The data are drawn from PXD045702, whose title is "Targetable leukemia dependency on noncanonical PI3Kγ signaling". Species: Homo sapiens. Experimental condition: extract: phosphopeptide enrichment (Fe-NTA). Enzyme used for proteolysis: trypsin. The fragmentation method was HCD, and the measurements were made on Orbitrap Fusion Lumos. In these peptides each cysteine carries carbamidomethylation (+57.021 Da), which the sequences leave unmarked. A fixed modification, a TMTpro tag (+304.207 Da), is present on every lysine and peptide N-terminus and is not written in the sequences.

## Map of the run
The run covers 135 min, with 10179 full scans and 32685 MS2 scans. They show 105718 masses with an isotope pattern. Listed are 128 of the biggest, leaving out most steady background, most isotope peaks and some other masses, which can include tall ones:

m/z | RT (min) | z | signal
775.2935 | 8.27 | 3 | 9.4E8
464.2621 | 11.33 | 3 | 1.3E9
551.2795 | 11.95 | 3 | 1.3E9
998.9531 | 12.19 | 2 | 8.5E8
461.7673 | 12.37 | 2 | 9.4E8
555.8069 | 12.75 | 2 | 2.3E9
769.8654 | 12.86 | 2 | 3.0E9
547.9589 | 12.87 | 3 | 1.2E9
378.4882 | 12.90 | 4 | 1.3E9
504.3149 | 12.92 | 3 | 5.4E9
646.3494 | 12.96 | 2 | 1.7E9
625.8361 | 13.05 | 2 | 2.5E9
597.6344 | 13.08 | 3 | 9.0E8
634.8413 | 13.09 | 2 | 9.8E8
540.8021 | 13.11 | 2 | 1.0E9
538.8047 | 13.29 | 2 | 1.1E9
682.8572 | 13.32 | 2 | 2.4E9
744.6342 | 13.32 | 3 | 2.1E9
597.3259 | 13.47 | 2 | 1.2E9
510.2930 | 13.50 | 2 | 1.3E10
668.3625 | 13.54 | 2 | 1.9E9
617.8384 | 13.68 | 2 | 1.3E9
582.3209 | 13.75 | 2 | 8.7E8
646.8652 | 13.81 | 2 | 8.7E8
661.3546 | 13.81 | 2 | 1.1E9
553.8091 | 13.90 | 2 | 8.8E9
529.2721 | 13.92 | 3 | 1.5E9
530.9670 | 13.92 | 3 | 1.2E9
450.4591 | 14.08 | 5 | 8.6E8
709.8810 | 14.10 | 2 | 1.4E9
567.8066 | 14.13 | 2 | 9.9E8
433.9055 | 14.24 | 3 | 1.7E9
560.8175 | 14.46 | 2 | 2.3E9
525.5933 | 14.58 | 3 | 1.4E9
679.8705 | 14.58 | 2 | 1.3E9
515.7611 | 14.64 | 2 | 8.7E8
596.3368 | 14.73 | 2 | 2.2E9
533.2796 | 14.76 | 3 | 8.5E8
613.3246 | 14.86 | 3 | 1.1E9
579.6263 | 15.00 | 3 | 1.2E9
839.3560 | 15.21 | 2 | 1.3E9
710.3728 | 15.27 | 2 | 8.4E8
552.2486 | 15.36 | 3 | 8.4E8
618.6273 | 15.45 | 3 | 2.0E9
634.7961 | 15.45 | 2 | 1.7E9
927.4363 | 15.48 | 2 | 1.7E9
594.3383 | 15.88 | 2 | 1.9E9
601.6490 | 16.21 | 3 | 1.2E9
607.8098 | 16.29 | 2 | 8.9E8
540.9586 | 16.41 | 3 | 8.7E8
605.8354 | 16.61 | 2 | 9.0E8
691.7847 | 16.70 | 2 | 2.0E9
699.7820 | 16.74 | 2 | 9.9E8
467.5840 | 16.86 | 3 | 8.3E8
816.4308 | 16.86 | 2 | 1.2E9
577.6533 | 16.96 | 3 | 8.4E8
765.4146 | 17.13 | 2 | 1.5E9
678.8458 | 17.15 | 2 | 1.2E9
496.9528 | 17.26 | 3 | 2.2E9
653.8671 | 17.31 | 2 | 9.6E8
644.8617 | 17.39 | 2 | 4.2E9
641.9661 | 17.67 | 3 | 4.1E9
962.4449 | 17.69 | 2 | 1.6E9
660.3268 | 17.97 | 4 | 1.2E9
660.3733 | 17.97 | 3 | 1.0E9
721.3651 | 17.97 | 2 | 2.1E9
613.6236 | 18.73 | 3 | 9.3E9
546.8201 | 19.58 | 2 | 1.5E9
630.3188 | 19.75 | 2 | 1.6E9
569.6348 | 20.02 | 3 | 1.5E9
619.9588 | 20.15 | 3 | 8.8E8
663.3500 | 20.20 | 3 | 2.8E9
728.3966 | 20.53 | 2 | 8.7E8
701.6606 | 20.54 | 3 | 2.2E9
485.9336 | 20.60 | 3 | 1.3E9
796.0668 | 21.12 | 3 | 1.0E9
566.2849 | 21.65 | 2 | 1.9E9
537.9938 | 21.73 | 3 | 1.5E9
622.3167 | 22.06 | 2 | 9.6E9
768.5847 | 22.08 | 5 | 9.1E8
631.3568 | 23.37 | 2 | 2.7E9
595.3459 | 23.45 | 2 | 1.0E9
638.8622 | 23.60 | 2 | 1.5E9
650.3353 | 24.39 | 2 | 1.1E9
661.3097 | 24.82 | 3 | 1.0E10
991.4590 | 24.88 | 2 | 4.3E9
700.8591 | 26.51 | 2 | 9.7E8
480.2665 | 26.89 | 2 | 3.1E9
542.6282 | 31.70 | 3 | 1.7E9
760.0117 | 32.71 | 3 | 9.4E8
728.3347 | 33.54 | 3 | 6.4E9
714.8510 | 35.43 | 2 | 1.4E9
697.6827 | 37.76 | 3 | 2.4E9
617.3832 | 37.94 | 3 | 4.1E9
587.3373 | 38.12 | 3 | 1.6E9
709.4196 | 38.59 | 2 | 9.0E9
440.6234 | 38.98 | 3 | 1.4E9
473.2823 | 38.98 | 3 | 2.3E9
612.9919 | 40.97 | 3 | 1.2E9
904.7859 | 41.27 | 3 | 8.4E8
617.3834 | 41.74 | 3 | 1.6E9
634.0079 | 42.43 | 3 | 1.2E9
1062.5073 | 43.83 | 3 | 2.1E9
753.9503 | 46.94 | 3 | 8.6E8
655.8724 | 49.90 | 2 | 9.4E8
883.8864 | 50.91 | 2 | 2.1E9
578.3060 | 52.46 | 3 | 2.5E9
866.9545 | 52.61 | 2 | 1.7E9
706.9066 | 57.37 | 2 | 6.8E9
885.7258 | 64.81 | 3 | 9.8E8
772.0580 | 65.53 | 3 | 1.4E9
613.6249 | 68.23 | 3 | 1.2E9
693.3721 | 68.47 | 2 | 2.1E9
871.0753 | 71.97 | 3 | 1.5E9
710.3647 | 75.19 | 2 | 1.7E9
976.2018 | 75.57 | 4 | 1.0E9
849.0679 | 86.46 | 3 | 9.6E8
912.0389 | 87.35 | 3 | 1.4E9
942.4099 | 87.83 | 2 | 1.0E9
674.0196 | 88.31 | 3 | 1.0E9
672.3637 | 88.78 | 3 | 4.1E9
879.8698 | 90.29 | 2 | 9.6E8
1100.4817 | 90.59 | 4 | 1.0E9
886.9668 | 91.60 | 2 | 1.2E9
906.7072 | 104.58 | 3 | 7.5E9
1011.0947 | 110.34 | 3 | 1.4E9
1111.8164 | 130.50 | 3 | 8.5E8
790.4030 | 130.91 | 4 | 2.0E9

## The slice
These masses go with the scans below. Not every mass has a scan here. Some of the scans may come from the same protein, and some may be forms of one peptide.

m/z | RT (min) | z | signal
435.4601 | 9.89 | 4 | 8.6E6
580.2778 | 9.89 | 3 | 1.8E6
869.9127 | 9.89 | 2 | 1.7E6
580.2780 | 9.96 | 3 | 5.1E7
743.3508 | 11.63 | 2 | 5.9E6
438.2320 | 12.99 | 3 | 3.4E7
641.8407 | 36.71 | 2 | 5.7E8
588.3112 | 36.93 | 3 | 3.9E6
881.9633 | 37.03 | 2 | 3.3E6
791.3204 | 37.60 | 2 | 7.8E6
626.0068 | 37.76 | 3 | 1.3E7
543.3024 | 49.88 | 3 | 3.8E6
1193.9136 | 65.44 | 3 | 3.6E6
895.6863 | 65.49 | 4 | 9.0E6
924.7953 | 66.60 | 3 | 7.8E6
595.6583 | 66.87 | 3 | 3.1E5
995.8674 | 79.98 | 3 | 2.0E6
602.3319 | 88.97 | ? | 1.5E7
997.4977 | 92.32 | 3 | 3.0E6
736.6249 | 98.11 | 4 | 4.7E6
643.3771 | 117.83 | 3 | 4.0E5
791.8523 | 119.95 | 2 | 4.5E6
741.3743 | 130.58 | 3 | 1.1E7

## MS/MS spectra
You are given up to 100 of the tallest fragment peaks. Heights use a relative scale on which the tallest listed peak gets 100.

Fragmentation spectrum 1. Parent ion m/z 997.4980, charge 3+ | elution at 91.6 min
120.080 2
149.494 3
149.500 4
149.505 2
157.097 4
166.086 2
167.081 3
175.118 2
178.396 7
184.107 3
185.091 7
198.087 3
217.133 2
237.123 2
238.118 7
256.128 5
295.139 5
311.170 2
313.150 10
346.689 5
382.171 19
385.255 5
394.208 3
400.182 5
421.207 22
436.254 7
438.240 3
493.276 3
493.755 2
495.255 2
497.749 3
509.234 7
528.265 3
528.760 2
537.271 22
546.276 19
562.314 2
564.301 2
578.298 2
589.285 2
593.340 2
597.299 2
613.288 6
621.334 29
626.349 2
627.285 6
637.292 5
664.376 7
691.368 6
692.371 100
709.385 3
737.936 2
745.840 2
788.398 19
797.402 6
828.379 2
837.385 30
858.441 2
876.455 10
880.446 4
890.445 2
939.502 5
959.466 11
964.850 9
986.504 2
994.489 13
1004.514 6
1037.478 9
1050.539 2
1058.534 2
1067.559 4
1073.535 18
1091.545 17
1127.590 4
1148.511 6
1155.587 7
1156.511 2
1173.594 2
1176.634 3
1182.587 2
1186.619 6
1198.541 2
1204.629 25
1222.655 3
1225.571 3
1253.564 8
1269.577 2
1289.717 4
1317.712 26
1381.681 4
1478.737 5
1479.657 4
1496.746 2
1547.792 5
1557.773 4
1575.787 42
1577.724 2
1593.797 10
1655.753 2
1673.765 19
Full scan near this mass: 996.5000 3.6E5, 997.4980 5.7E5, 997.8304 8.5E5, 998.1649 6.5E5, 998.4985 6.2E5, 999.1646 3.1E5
Ranking: {"MGQAPSQSLLPPAQDQPRS[Phospho]PVPSAF": 0.99}
Protein: Serine/arginine repetitive matrix protein 2 (SRRM2, Q9UQ35)
Ions assigned: [(166.086, "y1"), (237.123, "y2"), (421.207, "y4"), (1037.478, "y9"), (1479.657, "y13"), (1673.765, "y15"), (837.385, "y15++"), (436.254, "b1"), (493.276, "b2"), (621.334, "b3"), (692.371, "b4"), (876.455, "b6"), (1004.514, "b7"), (1091.545, "b8"), (1204.629, "b9"), (1317.712, "b10"), (939.502, "y9-H3PO4"), (1067.559, "y10-H3PO4"), (1148.511, "y10-NH3"), (1182.587, "y11-H3PO4"), (1381.681, "y13-H3PO4"), (1478.737, "y14-H3PO4"), (1575.787, "y15-H3PO4"), (1655.753, "y15-H2O"), (788.398, "y15-H3PO4++"), (828.379, "y15-H2O++"), (858.441, "b6-H2O"), (986.504, "b7-H2O"), (1073.535, "b8-H2O"), (1186.619, "b9-H2O"), (593.340, "a3"), (664.376, "a4"), (1176.634, "a9"), (1289.717, "a10"), (157.097, "internal PS-CO"), (167.081, "internal PS-H2O"), (185.091, "internal PS"), (238.118, "internal APS-H2O"), (256.128, "internal APS"), (295.139, "internal PSQ-H2O"), (313.150, "internal PSQ"), (394.208, "internal PPAQ"), (400.182, "internal PSQS"), (509.234, "internal PPAQD"), (626.349, "internal PSQSLL"), (637.292, "internal PPAQDQ"), (120.080, "imm F")]

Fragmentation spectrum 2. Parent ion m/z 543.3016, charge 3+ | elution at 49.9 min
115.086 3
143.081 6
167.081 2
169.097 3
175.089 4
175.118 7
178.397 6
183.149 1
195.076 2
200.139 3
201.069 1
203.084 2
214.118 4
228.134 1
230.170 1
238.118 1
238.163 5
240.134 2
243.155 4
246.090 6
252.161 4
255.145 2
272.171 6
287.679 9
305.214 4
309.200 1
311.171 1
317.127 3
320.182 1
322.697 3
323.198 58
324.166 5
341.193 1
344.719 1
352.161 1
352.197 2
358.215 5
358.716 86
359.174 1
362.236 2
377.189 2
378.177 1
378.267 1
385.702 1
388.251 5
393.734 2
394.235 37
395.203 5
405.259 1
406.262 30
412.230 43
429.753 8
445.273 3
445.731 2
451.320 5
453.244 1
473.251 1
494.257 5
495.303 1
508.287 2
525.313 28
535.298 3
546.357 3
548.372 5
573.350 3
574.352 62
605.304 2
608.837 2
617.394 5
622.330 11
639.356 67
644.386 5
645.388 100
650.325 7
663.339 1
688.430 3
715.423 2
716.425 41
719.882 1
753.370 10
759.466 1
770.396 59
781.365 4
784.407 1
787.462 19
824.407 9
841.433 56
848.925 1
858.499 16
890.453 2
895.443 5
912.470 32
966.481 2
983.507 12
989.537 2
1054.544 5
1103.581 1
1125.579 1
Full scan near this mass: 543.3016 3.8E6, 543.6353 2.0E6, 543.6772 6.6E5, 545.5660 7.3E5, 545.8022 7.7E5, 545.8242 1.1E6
Ranking: {"TPAAAAAMNLAS[Dehydrated]PR": 0.90}
Protein: Serine/arginine repetitive matrix protein 2 (SRRM2, Q9UQ35)
Ions assigned: [(175.118, "y1"), (272.171, "y2"), (341.193, "y3"), (412.230, "y4"), (525.313, "y5"), (639.356, "y6"), (320.182, "y6++"), (770.396, "y7"), (385.702, "y7++"), (841.433, "y8"), (912.470, "y9"), (983.507, "y10"), (1054.544, "y11"), (1125.579, "y12"), (406.262, "b1"), (574.352, "b3"), (645.388, "b4"), (716.425, "b5"), (787.462, "b6"), (858.499, "b7"), (989.537, "b8"), (1103.581, "b9"), (255.145, "y2-NH3"), (324.166, "y3-NH3"), (395.203, "y4-NH3"), (508.287, "y5-NH3"), (622.330, "y6-NH3"), (753.370, "y7-NH3"), (377.189, "y7-NH3++"), (824.407, "y8-NH3"), (895.443, "y9-NH3"), (966.481, "y10-NH3"), (378.267, "a1"), (546.357, "a3"), (617.394, "a4"), (688.430, "a5"), (759.466, "a6"), (115.086, "internal AA-CO"), (143.081, "internal AA"), (167.081, "internal S[Dehydrated]P"), (169.097, "internal PA"), (175.089, "internal AM-CO"), (200.139, "internal NL-CO"), (203.084, "internal AM"), (214.118, "internal AAA"), (228.134, "internal NL"), (238.118, "internal AS[Dehydrated]P"), (240.134, "internal PAA"), (246.090, "internal MN"), (311.171, "internal PAAA"), (317.127, "internal AMN"), (359.174, "internal MNL"), (453.244, "internal PAAAAA"), (305.214, "tag ion")]

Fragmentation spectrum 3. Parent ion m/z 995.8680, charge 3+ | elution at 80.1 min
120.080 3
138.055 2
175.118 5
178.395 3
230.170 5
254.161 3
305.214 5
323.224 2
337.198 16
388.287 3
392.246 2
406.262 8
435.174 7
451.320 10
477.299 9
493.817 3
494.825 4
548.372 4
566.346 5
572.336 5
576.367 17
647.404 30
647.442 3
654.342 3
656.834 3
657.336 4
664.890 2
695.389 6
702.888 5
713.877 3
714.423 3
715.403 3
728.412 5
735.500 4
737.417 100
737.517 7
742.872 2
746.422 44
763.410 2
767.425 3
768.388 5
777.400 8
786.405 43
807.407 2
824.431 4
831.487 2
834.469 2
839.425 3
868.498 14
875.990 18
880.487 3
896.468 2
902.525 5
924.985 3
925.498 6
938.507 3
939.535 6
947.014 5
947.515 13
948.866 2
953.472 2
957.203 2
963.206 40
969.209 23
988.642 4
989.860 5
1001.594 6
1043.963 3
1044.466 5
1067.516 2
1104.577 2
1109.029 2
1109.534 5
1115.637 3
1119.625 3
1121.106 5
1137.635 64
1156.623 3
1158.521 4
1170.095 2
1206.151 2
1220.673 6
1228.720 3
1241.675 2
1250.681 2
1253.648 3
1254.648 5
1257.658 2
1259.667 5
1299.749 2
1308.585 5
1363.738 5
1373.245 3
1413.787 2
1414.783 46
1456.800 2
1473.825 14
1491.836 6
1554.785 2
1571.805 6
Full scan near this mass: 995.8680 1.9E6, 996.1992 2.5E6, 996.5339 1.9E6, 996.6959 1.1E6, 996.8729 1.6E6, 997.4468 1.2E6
Ranking: {"TAVAPSAVNLADPRT[Phospho]PTAPAVNLAGAR": 0.99}
Protein: Serine/arginine repetitive matrix protein 2 (SRRM2, Q9UQ35)
Ions assigned: [(175.118, "y1"), (868.498, "y9"), (939.535, "y10"), (1137.635, "y12"), (1571.805, "y15"), (786.405, "y15++"), (1170.095, "y23++"), (406.262, "b1"), (477.299, "b2"), (576.367, "b3"), (647.404, "b4"), (831.487, "b6"), (902.525, "b7"), (1001.594, "b8"), (1115.637, "b9"), (1228.720, "b10"), (1299.749, "b11"), (1414.783, "b12"), (834.469, "b14++"), (924.985, "b15++"), (1119.625, "y12-H2O"), (1220.673, "y13-H3PO4"), (1473.825, "y15-H3PO4"), (1554.785, "y15-NH3"), (737.417, "y15-H3PO4++"), (777.400, "y15-H2O++"), (1121.106, "y23-H3PO4++"), (1156.623, "y24-H3PO4++"), (1206.151, "y25-H3PO4++"), (1241.675, "y26-H3PO4++"), (875.990, "b15-H3PO4++"), (548.372, "a3"), (963.206, "parent-H3PO4+++"), (989.860, "parent-H2O+++"), (254.161, "internal PR"), (435.174, "internal PRT[Phospho]"), (305.214, "tag ion")]

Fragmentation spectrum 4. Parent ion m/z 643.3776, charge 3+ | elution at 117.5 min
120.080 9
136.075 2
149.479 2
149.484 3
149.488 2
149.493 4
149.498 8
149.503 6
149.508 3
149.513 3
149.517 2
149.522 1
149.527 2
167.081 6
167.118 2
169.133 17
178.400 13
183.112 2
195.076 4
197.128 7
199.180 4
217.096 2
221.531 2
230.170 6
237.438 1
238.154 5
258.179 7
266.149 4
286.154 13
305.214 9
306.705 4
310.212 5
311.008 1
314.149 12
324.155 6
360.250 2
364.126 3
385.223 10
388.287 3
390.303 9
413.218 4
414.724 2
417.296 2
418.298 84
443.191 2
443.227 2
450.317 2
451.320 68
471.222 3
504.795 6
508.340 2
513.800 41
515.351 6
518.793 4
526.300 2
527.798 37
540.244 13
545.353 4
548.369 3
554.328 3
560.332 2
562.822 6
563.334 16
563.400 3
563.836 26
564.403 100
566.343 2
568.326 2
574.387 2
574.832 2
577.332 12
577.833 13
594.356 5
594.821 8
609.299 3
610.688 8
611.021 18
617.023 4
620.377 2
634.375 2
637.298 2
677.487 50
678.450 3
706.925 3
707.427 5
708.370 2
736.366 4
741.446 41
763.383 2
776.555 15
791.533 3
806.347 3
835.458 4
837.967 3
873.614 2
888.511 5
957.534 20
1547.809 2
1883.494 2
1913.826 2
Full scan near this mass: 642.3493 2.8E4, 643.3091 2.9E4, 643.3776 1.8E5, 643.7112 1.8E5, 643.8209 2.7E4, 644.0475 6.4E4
Ranking: {"LPPEFS[Phospho]PVIIK": 0.99}
Protein: Constitutive coactivator of PPAR-gamma-like protein 1 (FAM120A, Q9NZB2)
Ions assigned: [(451.320, "y1"), (564.403, "y2"), (677.487, "y3"), (776.555, "y4"), (873.614, "y5"), (418.298, "b1"), (515.351, "b2"), (741.446, "b4"), (888.511, "b5"), (545.353, "y7-H3PO4++"), (706.925, "y10-H3PO4++"), (957.534, "b6-H3PO4"), (390.303, "a1"), (169.133, "internal PV-CO"), (197.128, "internal PV"), (310.212, "internal PVI"), (324.155, "internal PPE"), (364.126, "internal S[Phospho]PV"), (471.222, "internal PPEF"), (120.080, "imm F"), (305.214, "tag ion"), (707.427, "y10-H3PO4++ 13C")]

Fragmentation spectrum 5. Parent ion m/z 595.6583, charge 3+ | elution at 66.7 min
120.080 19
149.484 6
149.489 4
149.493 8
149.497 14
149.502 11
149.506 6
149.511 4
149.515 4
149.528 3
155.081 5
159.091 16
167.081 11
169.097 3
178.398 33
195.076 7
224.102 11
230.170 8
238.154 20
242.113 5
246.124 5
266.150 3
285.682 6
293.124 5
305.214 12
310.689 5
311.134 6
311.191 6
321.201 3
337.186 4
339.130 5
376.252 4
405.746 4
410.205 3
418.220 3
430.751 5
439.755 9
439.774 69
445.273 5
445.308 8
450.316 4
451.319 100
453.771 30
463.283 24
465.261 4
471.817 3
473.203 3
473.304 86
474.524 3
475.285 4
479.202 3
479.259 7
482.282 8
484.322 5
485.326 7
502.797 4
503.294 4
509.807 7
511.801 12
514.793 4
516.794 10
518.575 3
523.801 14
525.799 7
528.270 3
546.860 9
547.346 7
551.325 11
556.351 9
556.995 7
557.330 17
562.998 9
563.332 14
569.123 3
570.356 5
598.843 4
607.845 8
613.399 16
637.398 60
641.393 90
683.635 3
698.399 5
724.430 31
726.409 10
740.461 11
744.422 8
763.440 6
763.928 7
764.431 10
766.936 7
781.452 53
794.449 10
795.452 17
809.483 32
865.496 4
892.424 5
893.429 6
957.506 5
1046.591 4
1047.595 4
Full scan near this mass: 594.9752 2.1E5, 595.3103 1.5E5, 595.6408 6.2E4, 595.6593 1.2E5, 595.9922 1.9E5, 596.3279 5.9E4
Ranking: unassigned

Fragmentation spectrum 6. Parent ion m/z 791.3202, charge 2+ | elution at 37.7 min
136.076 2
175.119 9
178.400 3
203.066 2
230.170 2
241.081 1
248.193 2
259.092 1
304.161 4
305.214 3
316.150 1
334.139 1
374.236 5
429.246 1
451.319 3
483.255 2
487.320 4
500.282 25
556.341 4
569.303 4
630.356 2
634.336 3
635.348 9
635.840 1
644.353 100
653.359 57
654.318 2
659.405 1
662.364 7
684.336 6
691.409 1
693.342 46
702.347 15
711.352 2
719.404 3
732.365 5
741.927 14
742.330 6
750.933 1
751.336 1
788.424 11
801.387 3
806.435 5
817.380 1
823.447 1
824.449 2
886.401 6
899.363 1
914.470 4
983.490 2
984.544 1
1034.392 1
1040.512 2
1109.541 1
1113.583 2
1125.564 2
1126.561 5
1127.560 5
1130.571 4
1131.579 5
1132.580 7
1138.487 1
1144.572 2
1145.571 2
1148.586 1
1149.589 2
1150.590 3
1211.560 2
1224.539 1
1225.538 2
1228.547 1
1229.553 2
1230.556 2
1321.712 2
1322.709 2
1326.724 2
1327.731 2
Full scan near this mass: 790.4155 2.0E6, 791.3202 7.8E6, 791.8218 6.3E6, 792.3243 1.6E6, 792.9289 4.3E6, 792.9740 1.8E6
Ranking: {"S[Phospho]LS[Phospho]YS[Phospho]PVER": 0.90}
Protein: Serine/arginine repetitive matrix protein 2 (SRRM2, Q9UQ35)
Ions assigned: [(175.119, "y1"), (304.161, "y2"), (500.282, "y4"), (334.139, "y5++"), (483.255, "y4-NH3"), (569.303, "y5-H3PO4"), (732.365, "y6-H3PO4"), (899.363, "y7-H3PO4"), (487.320, "b2-H3PO4"), (654.318, "b3-H3PO4"), (817.380, "b4-H3PO4"), (742.330, "parent-H3PO4++"), (136.076, "imm Y"), (305.214, "tag ion")]

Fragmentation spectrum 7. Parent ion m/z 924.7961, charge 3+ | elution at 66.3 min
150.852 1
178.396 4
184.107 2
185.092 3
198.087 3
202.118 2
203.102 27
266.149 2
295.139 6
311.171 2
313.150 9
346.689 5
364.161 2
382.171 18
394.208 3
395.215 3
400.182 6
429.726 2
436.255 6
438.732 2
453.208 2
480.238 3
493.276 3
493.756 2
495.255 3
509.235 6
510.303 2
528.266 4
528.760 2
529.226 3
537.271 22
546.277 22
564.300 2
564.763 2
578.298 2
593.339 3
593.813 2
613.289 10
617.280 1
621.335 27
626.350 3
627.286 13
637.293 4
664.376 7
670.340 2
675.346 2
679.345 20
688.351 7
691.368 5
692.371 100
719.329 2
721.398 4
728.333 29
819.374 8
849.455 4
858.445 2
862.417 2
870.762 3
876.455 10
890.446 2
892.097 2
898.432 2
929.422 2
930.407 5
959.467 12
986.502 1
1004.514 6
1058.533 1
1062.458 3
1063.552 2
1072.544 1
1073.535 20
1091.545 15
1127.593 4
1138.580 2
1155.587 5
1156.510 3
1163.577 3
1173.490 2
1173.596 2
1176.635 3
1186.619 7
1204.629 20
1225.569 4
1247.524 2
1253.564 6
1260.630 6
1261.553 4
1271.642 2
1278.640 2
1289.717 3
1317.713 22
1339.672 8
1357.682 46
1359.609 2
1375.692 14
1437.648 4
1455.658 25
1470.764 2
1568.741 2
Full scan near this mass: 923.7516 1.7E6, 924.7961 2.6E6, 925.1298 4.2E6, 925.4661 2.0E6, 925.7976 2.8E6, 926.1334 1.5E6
Compared with scan 1, the neutral mass is about 218.11 Da lighter. The peaks in common include that scan's b2, b3, b4, b6, b7, b8, b9 and b10. Shifted by that mass, divided by the ion's charge: that scan's y4 to 203.102 (y2 here), y9 to 819.374 (y7 here), y13 to 1261.553 (y11 here), y15 to 1455.658 (y13 here), y15++ to 728.333 (y13++ here).
Ranking: {"MGQAPSQSLLPPAQDQPRS[Phospho]PVPS": 0.99}
Protein: Serine/arginine repetitive matrix protein 2 (SRRM2, Q9UQ35)
Ions assigned: [(203.102, "y2"), (819.374, "y7"), (1062.458, "y9"), (1261.553, "y11"), (1455.658, "y13"), (728.333, "y13++"), (1568.741, "y14"), (436.255, "b1"), (493.276, "b2"), (621.335, "b3"), (692.371, "b4"), (876.455, "b6"), (1004.514, "b7"), (1091.545, "b8"), (1204.629, "b9"), (1317.713, "b10"), (185.092, "y2-H2O"), (721.398, "y7-H3PO4"), (849.455, "y8-H3PO4"), (929.422, "y8-H2O"), (930.407, "y8-NH3"), (1173.490, "y10-NH3"), (1163.577, "y11-H3PO4"), (1260.630, "y12-H3PO4"), (1357.682, "y13-H3PO4"), (1437.648, "y13-H2O"), (679.345, "y13-H3PO4++"), (719.329, "y13-H2O++"), (1470.764, "y14-H3PO4"), (675.346, "b4-NH3"), (858.445, "b6-H2O"), (986.502, "b7-H2O"), (1073.535, "b8-H2O"), (1186.619, "b9-H2O"), (1138.580, "b19-H3PO4++"), (593.339, "a3"), (664.376, "a4"), (1063.552, "a8"), (1176.635, "a9"), (1289.717, "a10"), (266.149, "internal PPA"), (295.139, "internal PSQ-H2O"), (313.150, "internal PSQ"), (394.208, "internal PPAQ"), (400.182, "internal PSQS"), (509.235, "internal PPAQD"), (617.280, "internal PRS[Phospho]PV"), (626.350, "internal PSQSLL"), (637.293, "internal PPAQDQ")]

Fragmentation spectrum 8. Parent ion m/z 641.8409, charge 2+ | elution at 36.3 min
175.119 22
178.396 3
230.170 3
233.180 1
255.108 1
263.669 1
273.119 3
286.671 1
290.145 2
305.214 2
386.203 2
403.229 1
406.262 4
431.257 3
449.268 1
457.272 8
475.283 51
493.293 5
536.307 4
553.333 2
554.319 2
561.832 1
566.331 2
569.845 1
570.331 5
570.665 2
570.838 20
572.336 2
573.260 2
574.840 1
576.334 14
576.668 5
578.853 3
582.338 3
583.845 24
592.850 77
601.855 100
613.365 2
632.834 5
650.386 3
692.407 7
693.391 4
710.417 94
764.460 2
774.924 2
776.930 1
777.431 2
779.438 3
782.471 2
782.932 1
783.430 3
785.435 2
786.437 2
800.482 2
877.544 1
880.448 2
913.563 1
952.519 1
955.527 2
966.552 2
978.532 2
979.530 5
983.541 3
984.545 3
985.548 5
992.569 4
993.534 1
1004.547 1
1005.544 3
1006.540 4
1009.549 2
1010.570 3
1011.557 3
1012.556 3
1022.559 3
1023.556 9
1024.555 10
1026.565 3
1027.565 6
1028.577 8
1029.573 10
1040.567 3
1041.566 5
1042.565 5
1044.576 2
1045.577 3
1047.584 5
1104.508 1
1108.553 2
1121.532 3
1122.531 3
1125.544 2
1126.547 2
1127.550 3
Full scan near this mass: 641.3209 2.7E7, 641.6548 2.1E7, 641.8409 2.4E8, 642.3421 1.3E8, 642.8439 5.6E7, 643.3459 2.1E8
Ranking: {"TS[Phospho]PPLLDR": 0.99}
Protein: Serine/arginine repetitive matrix protein 2 (SRRM2, Q9UQ35)
Ions assigned: [(175.119, "y1"), (290.145, "y2"), (403.229, "y3"), (613.365, "y5"), (710.417, "y6"), (406.262, "b1"), (573.260, "b2"), (880.448, "b5"), (993.534, "b6"), (1108.553, "b7"), (273.119, "y2-NH3"), (386.203, "y3-NH3"), (692.407, "y6-H2O"), (693.391, "y6-NH3"), (779.438, "y7-H3PO4"), (475.283, "b2-H3PO4"), (572.336, "b3-H3PO4"), (782.471, "b5-H3PO4"), (592.850, "parent-H3PO4++"), (632.834, "parent-H2O++"), (536.307, "internal PPLLD"), (305.214, "tag ion")]

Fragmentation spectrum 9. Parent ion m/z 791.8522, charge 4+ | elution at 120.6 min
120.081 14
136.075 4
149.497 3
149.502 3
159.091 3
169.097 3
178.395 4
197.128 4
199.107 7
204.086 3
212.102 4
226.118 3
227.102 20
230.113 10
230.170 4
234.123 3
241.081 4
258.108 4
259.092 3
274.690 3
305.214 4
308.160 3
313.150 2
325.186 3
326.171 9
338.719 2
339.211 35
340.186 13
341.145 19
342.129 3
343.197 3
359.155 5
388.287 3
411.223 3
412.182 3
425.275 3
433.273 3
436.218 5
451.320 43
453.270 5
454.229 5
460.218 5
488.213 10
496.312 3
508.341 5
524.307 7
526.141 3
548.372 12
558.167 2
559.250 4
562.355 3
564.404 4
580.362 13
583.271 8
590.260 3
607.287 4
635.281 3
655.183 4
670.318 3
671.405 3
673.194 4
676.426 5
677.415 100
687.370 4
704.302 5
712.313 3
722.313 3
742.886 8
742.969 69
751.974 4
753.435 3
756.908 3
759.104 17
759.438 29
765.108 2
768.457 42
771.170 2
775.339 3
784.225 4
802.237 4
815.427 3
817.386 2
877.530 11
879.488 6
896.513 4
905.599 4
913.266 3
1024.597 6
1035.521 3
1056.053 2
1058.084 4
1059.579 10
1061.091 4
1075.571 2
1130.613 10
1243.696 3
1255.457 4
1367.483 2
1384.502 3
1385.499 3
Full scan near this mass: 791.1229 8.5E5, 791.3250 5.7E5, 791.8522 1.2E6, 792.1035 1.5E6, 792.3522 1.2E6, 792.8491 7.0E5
Ranking: no confident match

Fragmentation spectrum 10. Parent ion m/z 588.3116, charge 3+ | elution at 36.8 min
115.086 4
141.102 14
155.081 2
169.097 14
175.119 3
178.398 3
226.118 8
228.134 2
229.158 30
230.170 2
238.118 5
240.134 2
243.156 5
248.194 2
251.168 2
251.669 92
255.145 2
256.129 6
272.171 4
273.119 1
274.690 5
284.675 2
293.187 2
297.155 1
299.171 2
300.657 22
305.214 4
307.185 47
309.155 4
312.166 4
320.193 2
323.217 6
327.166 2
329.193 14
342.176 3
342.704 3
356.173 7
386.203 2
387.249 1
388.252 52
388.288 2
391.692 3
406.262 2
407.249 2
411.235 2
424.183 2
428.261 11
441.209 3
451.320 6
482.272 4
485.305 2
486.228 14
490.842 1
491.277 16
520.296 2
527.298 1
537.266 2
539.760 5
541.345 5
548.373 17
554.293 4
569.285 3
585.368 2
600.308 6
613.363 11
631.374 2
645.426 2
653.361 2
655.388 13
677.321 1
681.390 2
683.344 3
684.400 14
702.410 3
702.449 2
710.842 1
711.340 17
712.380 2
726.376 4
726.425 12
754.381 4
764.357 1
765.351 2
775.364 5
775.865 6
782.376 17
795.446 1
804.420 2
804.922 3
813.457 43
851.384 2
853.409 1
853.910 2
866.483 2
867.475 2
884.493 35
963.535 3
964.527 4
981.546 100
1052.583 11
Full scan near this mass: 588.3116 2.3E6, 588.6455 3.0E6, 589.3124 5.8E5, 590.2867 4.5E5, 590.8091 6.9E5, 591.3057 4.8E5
Ranking: {"T[Phospho]PQAPASANLVGPR": 0.99}
Protein: Serine/arginine repetitive matrix protein 2 (SRRM2, Q9UQ35)
Ions assigned: [(175.119, "y1"), (272.171, "y2"), (329.193, "y3"), (428.261, "y4"), (541.345, "y5"), (655.388, "y6"), (726.425, "y7"), (813.457, "y8"), (884.493, "y9"), (981.546, "y10"), (491.277, "y10++"), (1052.583, "y11"), (486.228, "b1"), (711.340, "b3"), (782.376, "b4"), (255.145, "y2-NH3"), (312.166, "y3-NH3"), (411.235, "y4-NH3"), (795.446, "y8-H2O"), (866.483, "y9-H2O"), (867.475, "y9-NH3"), (963.535, "y10-H2O"), (964.527, "y10-NH3"), (482.272, "y10-H2O++"), (485.305, "b2-H3PO4"), (613.363, "b3-H3PO4"), (684.400, "b4-H3PO4"), (765.351, "b4-NH3"), (683.344, "a3"), (754.381, "a4"), (141.102, "internal AP-CO"), (155.081, "internal GP"), (169.097, "internal AP"), (226.118, "internal PQ"), (228.134, "internal NL"), (238.118, "internal PAS-H2O"), (240.134, "internal APA"), (256.129, "internal PAS"), (273.119, "internal SAN"), (297.155, "internal PQA"), (299.171, "internal ANL"), (327.166, "internal APAS"), (386.203, "internal SANL"), (441.209, "internal PASAN"), (554.293, "internal PASANL"), (305.214, "tag ion")]

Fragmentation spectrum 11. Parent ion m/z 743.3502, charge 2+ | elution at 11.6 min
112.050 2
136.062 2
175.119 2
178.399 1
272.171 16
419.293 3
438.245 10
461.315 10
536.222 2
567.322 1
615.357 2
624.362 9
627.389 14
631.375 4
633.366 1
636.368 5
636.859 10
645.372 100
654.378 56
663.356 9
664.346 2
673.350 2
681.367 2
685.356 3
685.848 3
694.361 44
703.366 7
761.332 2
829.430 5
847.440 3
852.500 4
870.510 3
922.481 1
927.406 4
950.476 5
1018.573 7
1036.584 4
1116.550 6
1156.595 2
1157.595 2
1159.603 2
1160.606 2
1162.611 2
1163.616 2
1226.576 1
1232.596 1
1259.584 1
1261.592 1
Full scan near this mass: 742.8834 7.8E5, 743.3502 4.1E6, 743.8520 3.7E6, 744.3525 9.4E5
Ranking: {"RPS[Phospho]PQPS[Phospho]PR": 0.99}
Protein: Serine/arginine repetitive matrix protein 2 (SRRM2, Q9UQ35)
Ions assigned: [(175.119, "y1"), (272.171, "y2"), (536.222, "y4"), (761.332, "y6"), (461.315, "b1"), (950.476, "b5"), (438.245, "y4-H3PO4"), (663.356, "y6-H3PO4"), (927.406, "y8-H3PO4"), (627.389, "b3-H3PO4"), (852.500, "b5-H3PO4"), (1116.550, "b7-H3PO4"), (922.481, "a5"), (694.361, "parent-H3PO4++")]

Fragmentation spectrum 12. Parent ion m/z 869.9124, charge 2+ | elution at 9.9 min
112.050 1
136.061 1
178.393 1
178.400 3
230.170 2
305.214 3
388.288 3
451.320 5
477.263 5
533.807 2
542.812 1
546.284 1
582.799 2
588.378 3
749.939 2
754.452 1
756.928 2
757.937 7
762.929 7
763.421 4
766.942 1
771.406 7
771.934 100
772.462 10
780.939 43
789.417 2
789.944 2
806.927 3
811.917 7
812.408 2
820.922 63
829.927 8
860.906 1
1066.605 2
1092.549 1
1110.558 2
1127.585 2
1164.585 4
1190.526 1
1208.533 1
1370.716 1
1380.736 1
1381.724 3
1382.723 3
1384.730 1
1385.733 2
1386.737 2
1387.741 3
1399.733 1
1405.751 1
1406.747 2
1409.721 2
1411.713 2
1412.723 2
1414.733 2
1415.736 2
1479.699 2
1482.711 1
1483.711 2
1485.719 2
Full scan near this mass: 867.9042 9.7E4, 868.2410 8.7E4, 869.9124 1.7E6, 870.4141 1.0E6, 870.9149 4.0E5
Ranking: {"GDS[Phospho]RS[Phospho]PSHK": 0.85, "GDSRS[Phospho]PS[Phospho]HK": 0.05, "GDS[Phospho]RSPS[Phospho]HK": 0.05}
Protein: Serine/arginine repetitive matrix protein 2 (SRRM2, Q9UQ35)
Ions assigned under the best match: [(451.320, "y1"), (588.378, "y2"), (772.462, "y4"), (477.263, "b2"), (754.452, "y4-H2O"), (1164.585, "y7-H3PO4"), (582.799, "y7-H3PO4++"), (546.284, "b3-H3PO4"), (1190.526, "b8-H3PO4"), (820.922, "parent-H3PO4++"), (860.906, "parent-H2O++"), (305.214, "tag ion")]

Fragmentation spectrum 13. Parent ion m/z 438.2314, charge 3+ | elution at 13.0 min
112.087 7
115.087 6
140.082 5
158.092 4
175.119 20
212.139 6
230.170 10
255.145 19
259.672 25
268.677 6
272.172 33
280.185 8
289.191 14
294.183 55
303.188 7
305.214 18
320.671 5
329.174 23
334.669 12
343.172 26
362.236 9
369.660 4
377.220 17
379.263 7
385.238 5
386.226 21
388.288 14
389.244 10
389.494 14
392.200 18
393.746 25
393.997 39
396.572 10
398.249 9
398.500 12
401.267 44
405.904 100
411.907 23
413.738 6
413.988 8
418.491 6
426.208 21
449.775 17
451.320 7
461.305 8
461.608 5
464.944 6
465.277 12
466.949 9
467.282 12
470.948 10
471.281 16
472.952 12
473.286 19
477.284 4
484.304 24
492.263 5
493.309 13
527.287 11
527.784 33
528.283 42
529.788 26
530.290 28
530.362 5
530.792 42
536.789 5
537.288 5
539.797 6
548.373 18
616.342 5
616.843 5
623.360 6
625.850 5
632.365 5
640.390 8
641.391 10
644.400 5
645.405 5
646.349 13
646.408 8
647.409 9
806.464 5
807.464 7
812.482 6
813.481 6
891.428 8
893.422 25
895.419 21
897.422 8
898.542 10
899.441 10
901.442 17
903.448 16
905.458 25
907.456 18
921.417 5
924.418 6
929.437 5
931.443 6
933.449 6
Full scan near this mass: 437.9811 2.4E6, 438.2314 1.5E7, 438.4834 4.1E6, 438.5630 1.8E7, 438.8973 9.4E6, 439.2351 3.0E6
Ranking: unassigned

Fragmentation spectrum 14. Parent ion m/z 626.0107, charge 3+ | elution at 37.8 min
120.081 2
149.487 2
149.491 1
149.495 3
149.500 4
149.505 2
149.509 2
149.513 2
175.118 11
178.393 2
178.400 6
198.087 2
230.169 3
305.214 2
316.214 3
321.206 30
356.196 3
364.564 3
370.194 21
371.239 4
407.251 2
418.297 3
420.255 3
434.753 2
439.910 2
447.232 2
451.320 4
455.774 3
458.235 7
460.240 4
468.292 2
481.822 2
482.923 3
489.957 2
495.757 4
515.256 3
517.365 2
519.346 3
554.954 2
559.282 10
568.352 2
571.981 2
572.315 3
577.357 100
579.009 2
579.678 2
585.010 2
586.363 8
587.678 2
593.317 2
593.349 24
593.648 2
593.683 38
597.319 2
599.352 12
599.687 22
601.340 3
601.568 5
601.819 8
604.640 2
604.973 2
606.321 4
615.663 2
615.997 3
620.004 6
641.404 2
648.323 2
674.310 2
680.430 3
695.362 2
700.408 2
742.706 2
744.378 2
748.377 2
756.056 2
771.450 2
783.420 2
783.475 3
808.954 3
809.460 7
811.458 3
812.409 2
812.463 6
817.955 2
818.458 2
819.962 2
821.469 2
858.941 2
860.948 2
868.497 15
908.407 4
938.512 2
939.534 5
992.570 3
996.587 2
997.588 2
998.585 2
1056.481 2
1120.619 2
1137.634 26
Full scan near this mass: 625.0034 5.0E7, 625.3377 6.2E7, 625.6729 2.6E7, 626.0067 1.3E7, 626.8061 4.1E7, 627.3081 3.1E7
Relative to scan 3, this peptide measures about 1109.57 Da lighter. Shared peaks include that scan's y1, y9, y10 and y12. Moved by the same mass, divided by the ion's charge: that scan's b15++ to 370.194 (b3++ here).
Ranking: {"PRT[Phospho]PTAPAVNLAGAR": 0.99}
Protein: Serine/arginine repetitive matrix protein 2 (SRRM2, Q9UQ35)
Ions assigned: [(175.118, "y1"), (601.340, "y6"), (700.408, "y7"), (771.450, "y8"), (868.497, "y9"), (434.753, "y9++"), (939.534, "y10"), (1137.634, "y12"), (370.194, "b3++"), (695.362, "b10++"), (641.404, "b3-H3PO4"), (321.206, "b3-H3PO4++"), (420.255, "b5-H3PO4++"), (460.240, "b5-H2O++"), (455.774, "b6-H3PO4++"), (495.757, "b6-H2O++"), (593.349, "parent-H3PO4+++"), (620.004, "parent-H2O+++"), (938.512, "parent++"), (305.214, "tag ion"), (593.683, "parent-H3PO4+++ 13C")]

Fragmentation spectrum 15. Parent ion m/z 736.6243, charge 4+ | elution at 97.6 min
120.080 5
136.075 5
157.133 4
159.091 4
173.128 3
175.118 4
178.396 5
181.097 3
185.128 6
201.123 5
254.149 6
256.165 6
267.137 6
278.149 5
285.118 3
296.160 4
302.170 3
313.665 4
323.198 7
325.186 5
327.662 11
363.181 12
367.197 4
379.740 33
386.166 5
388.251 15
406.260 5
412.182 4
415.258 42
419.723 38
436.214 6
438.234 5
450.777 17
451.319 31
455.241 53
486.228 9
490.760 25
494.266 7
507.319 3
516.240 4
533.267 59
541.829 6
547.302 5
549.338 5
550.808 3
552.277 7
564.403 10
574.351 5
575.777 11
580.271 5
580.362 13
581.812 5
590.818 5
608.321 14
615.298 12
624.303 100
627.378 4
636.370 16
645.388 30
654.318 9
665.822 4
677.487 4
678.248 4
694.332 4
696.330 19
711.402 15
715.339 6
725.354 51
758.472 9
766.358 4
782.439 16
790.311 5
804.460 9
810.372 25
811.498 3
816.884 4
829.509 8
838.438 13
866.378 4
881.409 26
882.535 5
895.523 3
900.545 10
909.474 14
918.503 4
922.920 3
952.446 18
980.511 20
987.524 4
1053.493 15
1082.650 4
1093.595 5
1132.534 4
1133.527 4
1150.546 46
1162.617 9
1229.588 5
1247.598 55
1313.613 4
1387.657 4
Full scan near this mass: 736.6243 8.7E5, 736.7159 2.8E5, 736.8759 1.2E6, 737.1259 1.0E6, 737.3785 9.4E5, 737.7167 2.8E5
Ranking: {"T[Phospho]PAALAALSLTGSGTPPTAANYPSSSR": 0.98}
Protein: Serine/arginine repetitive matrix protein 2 (SRRM2, Q9UQ35)
Ions assigned: [(175.118, "y1"), (436.214, "y4"), (533.267, "y5"), (267.137, "y5++"), (696.330, "y6"), (810.372, "y7"), (881.409, "y8"), (952.446, "y9"), (1053.493, "y10"), (1150.546, "y11"), (575.777, "y11++"), (1247.598, "y12"), (624.303, "y12++"), (486.228, "b1"), (654.318, "b3"), (725.354, "b4"), (838.438, "b5"), (909.474, "b6"), (980.511, "b7"), (1093.595, "b8"), (516.240, "y5-NH3"), (1132.534, "y11-H2O"), (1133.527, "y11-NH3"), (1229.588, "y12-H2O"), (615.298, "y12-H2O++"), (665.822, "y13-H2O++"), (1387.657, "y14-H2O"), (694.332, "y14-H2O++"), (766.358, "y16-H2O++"), (816.884, "y17-H2O++"), (627.378, "b4-H3PO4"), (811.498, "b6-H3PO4"), (882.535, "b7-H3PO4"), (1082.650, "b9-H3PO4"), (1162.617, "b9-H2O"), (157.133, "internal AL-CO"), (173.128, "internal LS-CO"), (185.128, "internal AL"), (201.123, "internal LS"), (256.165, "internal AAL"), (278.149, "internal TPP-H2O"), (296.160, "internal TPP"), (302.170, "internal SLT"), (367.197, "internal PPTA"), (438.234, "internal PPTAA"), (552.277, "internal PPTAAN"), (136.075, "imm Y")]

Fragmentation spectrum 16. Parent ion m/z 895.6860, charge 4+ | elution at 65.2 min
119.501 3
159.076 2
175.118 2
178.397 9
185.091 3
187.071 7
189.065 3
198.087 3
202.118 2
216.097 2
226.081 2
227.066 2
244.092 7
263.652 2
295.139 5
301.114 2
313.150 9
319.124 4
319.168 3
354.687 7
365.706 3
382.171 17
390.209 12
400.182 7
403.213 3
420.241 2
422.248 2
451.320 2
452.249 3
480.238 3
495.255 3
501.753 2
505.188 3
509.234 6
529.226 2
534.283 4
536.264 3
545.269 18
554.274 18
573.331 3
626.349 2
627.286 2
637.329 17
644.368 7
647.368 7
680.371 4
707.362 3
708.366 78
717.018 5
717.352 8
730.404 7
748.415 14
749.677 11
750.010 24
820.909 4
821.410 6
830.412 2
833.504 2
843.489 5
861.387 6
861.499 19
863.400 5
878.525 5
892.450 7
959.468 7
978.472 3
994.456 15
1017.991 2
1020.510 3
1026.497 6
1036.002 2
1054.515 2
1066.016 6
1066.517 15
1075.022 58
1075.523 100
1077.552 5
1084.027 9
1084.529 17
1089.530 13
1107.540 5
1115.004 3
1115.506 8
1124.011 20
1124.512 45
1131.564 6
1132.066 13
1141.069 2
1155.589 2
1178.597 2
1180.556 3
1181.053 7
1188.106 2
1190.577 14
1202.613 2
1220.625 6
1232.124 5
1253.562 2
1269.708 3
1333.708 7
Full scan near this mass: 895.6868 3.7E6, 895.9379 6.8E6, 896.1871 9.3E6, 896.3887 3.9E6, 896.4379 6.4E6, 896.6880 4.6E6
Ranking: {"M[Oxidation]GQAPSQSLLPPAQDQPRS[Phospho]PVPSAFSDQSR": 0.90}
Protein: Serine/arginine repetitive matrix protein 2 (SRRM2, Q9UQ35)
Ions assigned: [(175.118, "y1"), (390.209, "y3"), (994.456, "y9"), (1190.577, "y11"), (1124.011, "y20++"), (749.677, "y20+++"), (1180.556, "y21++"), (452.249, "b1"), (637.329, "b3"), (708.366, "b4"), (892.450, "b6"), (1020.510, "b7"), (1107.540, "b8"), (1220.625, "b9"), (1333.708, "b10"), (1075.523, "y10-H2O"), (820.909, "y15-H3PO4++"), (861.387, "y15-NH3++"), (1026.497, "y19-H3PO4++"), (1075.022, "y20-H3PO4++"), (1115.004, "y20-H2O++"), (1115.506, "y20-NH3++"), (1131.564, "y21-H3PO4++"), (1188.106, "y22-H3PO4++"), (573.331, "b3-CH4SO"), (644.368, "b4-CH4SO"), (1089.530, "b8-H2O"), (1202.613, "b9-H2O"), (1269.708, "b10-CH4SO"), (680.371, "a4"), (159.076, "internal SA"), (185.091, "internal PS"), (198.087, "internal SQ-H2O"), (216.097, "internal SQ"), (244.092, "internal QD"), (295.139, "internal PSQ-H2O"), (313.150, "internal PSQ"), (400.182, "internal PSQS"), (509.234, "internal PPAQD"), (626.349, "internal PSQSLL"), (750.010, "y20+++ 13C"), (821.410, "y15-H3PO4++ 13C"), (1124.512, "y20++ 13C"), (1132.066, "y21-H3PO4++ 13C"), (1181.053, "y21++ 13C")]

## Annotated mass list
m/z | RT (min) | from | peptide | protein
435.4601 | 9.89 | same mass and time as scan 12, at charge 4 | GDS[Phospho]RS[Phospho]PSHK (site uncertain) | SRRM2
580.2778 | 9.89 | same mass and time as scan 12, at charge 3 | GDS[Phospho]RS[Phospho]PSHK (site uncertain) | SRRM2
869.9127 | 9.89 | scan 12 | GDS[Phospho]RS[Phospho]PSHK (site uncertain) | SRRM2
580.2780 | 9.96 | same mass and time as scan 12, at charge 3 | GDS[Phospho]RS[Phospho]PSHK (site uncertain) | SRRM2
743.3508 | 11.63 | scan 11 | RPS[Phospho]PQPS[Phospho]PR | SRRM2
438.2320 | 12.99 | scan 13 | not assigned | -
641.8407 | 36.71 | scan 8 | TS[Phospho]PPLLDR | SRRM2
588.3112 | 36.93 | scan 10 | T[Phospho]PQAPASANLVGPR | SRRM2
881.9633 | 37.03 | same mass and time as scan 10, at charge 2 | T[Phospho]PQAPASANLVGPR | SRRM2
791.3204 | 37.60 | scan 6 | S[Phospho]LS[Phospho]YS[Phospho]PVER | SRRM2
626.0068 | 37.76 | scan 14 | PRT[Phospho]PTAPAVNLAGAR | SRRM2
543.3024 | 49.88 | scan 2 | TPAAAAAMNLAS[Dehydrated]PR | SRRM2
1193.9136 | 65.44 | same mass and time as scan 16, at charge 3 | M[Oxidation]GQAPSQSLLPPAQDQPRS[Phospho]PVPSAFSDQSR | SRRM2
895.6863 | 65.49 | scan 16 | M[Oxidation]GQAPSQSLLPPAQDQPRS[Phospho]PVPSAFSDQSR | SRRM2
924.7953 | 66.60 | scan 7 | MGQAPSQSLLPPAQDQPRS[Phospho]PVPS | SRRM2
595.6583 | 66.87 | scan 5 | not assigned | -
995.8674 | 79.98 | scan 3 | TAVAPSAVNLADPRT[Phospho]PTAPAVNLAGAR | SRRM2
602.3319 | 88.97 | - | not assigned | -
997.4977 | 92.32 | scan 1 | MGQAPSQSLLPPAQDQPRS[Phospho]PVPSAF | SRRM2
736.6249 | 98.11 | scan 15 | T[Phospho]PAALAALSLTGSGTPPTAANYPSSSR | SRRM2
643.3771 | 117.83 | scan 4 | LPPEFS[Phospho]PVIIK | FAM120A
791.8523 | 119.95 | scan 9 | not assigned | -
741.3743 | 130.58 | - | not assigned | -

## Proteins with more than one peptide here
- Scans 1, 2, 3, 6, 7, 8, 10, 11, 12, 14, 15 and 16: 12 peptides of Serine/arginine repetitive matrix protein 2 (SRRM2, Q9UQ35). These scans cover residues 2261-2342, 2397-2404, 2431-2460, 2690-2698, 2700-2708 and 2725-2733 of its 2752 residues.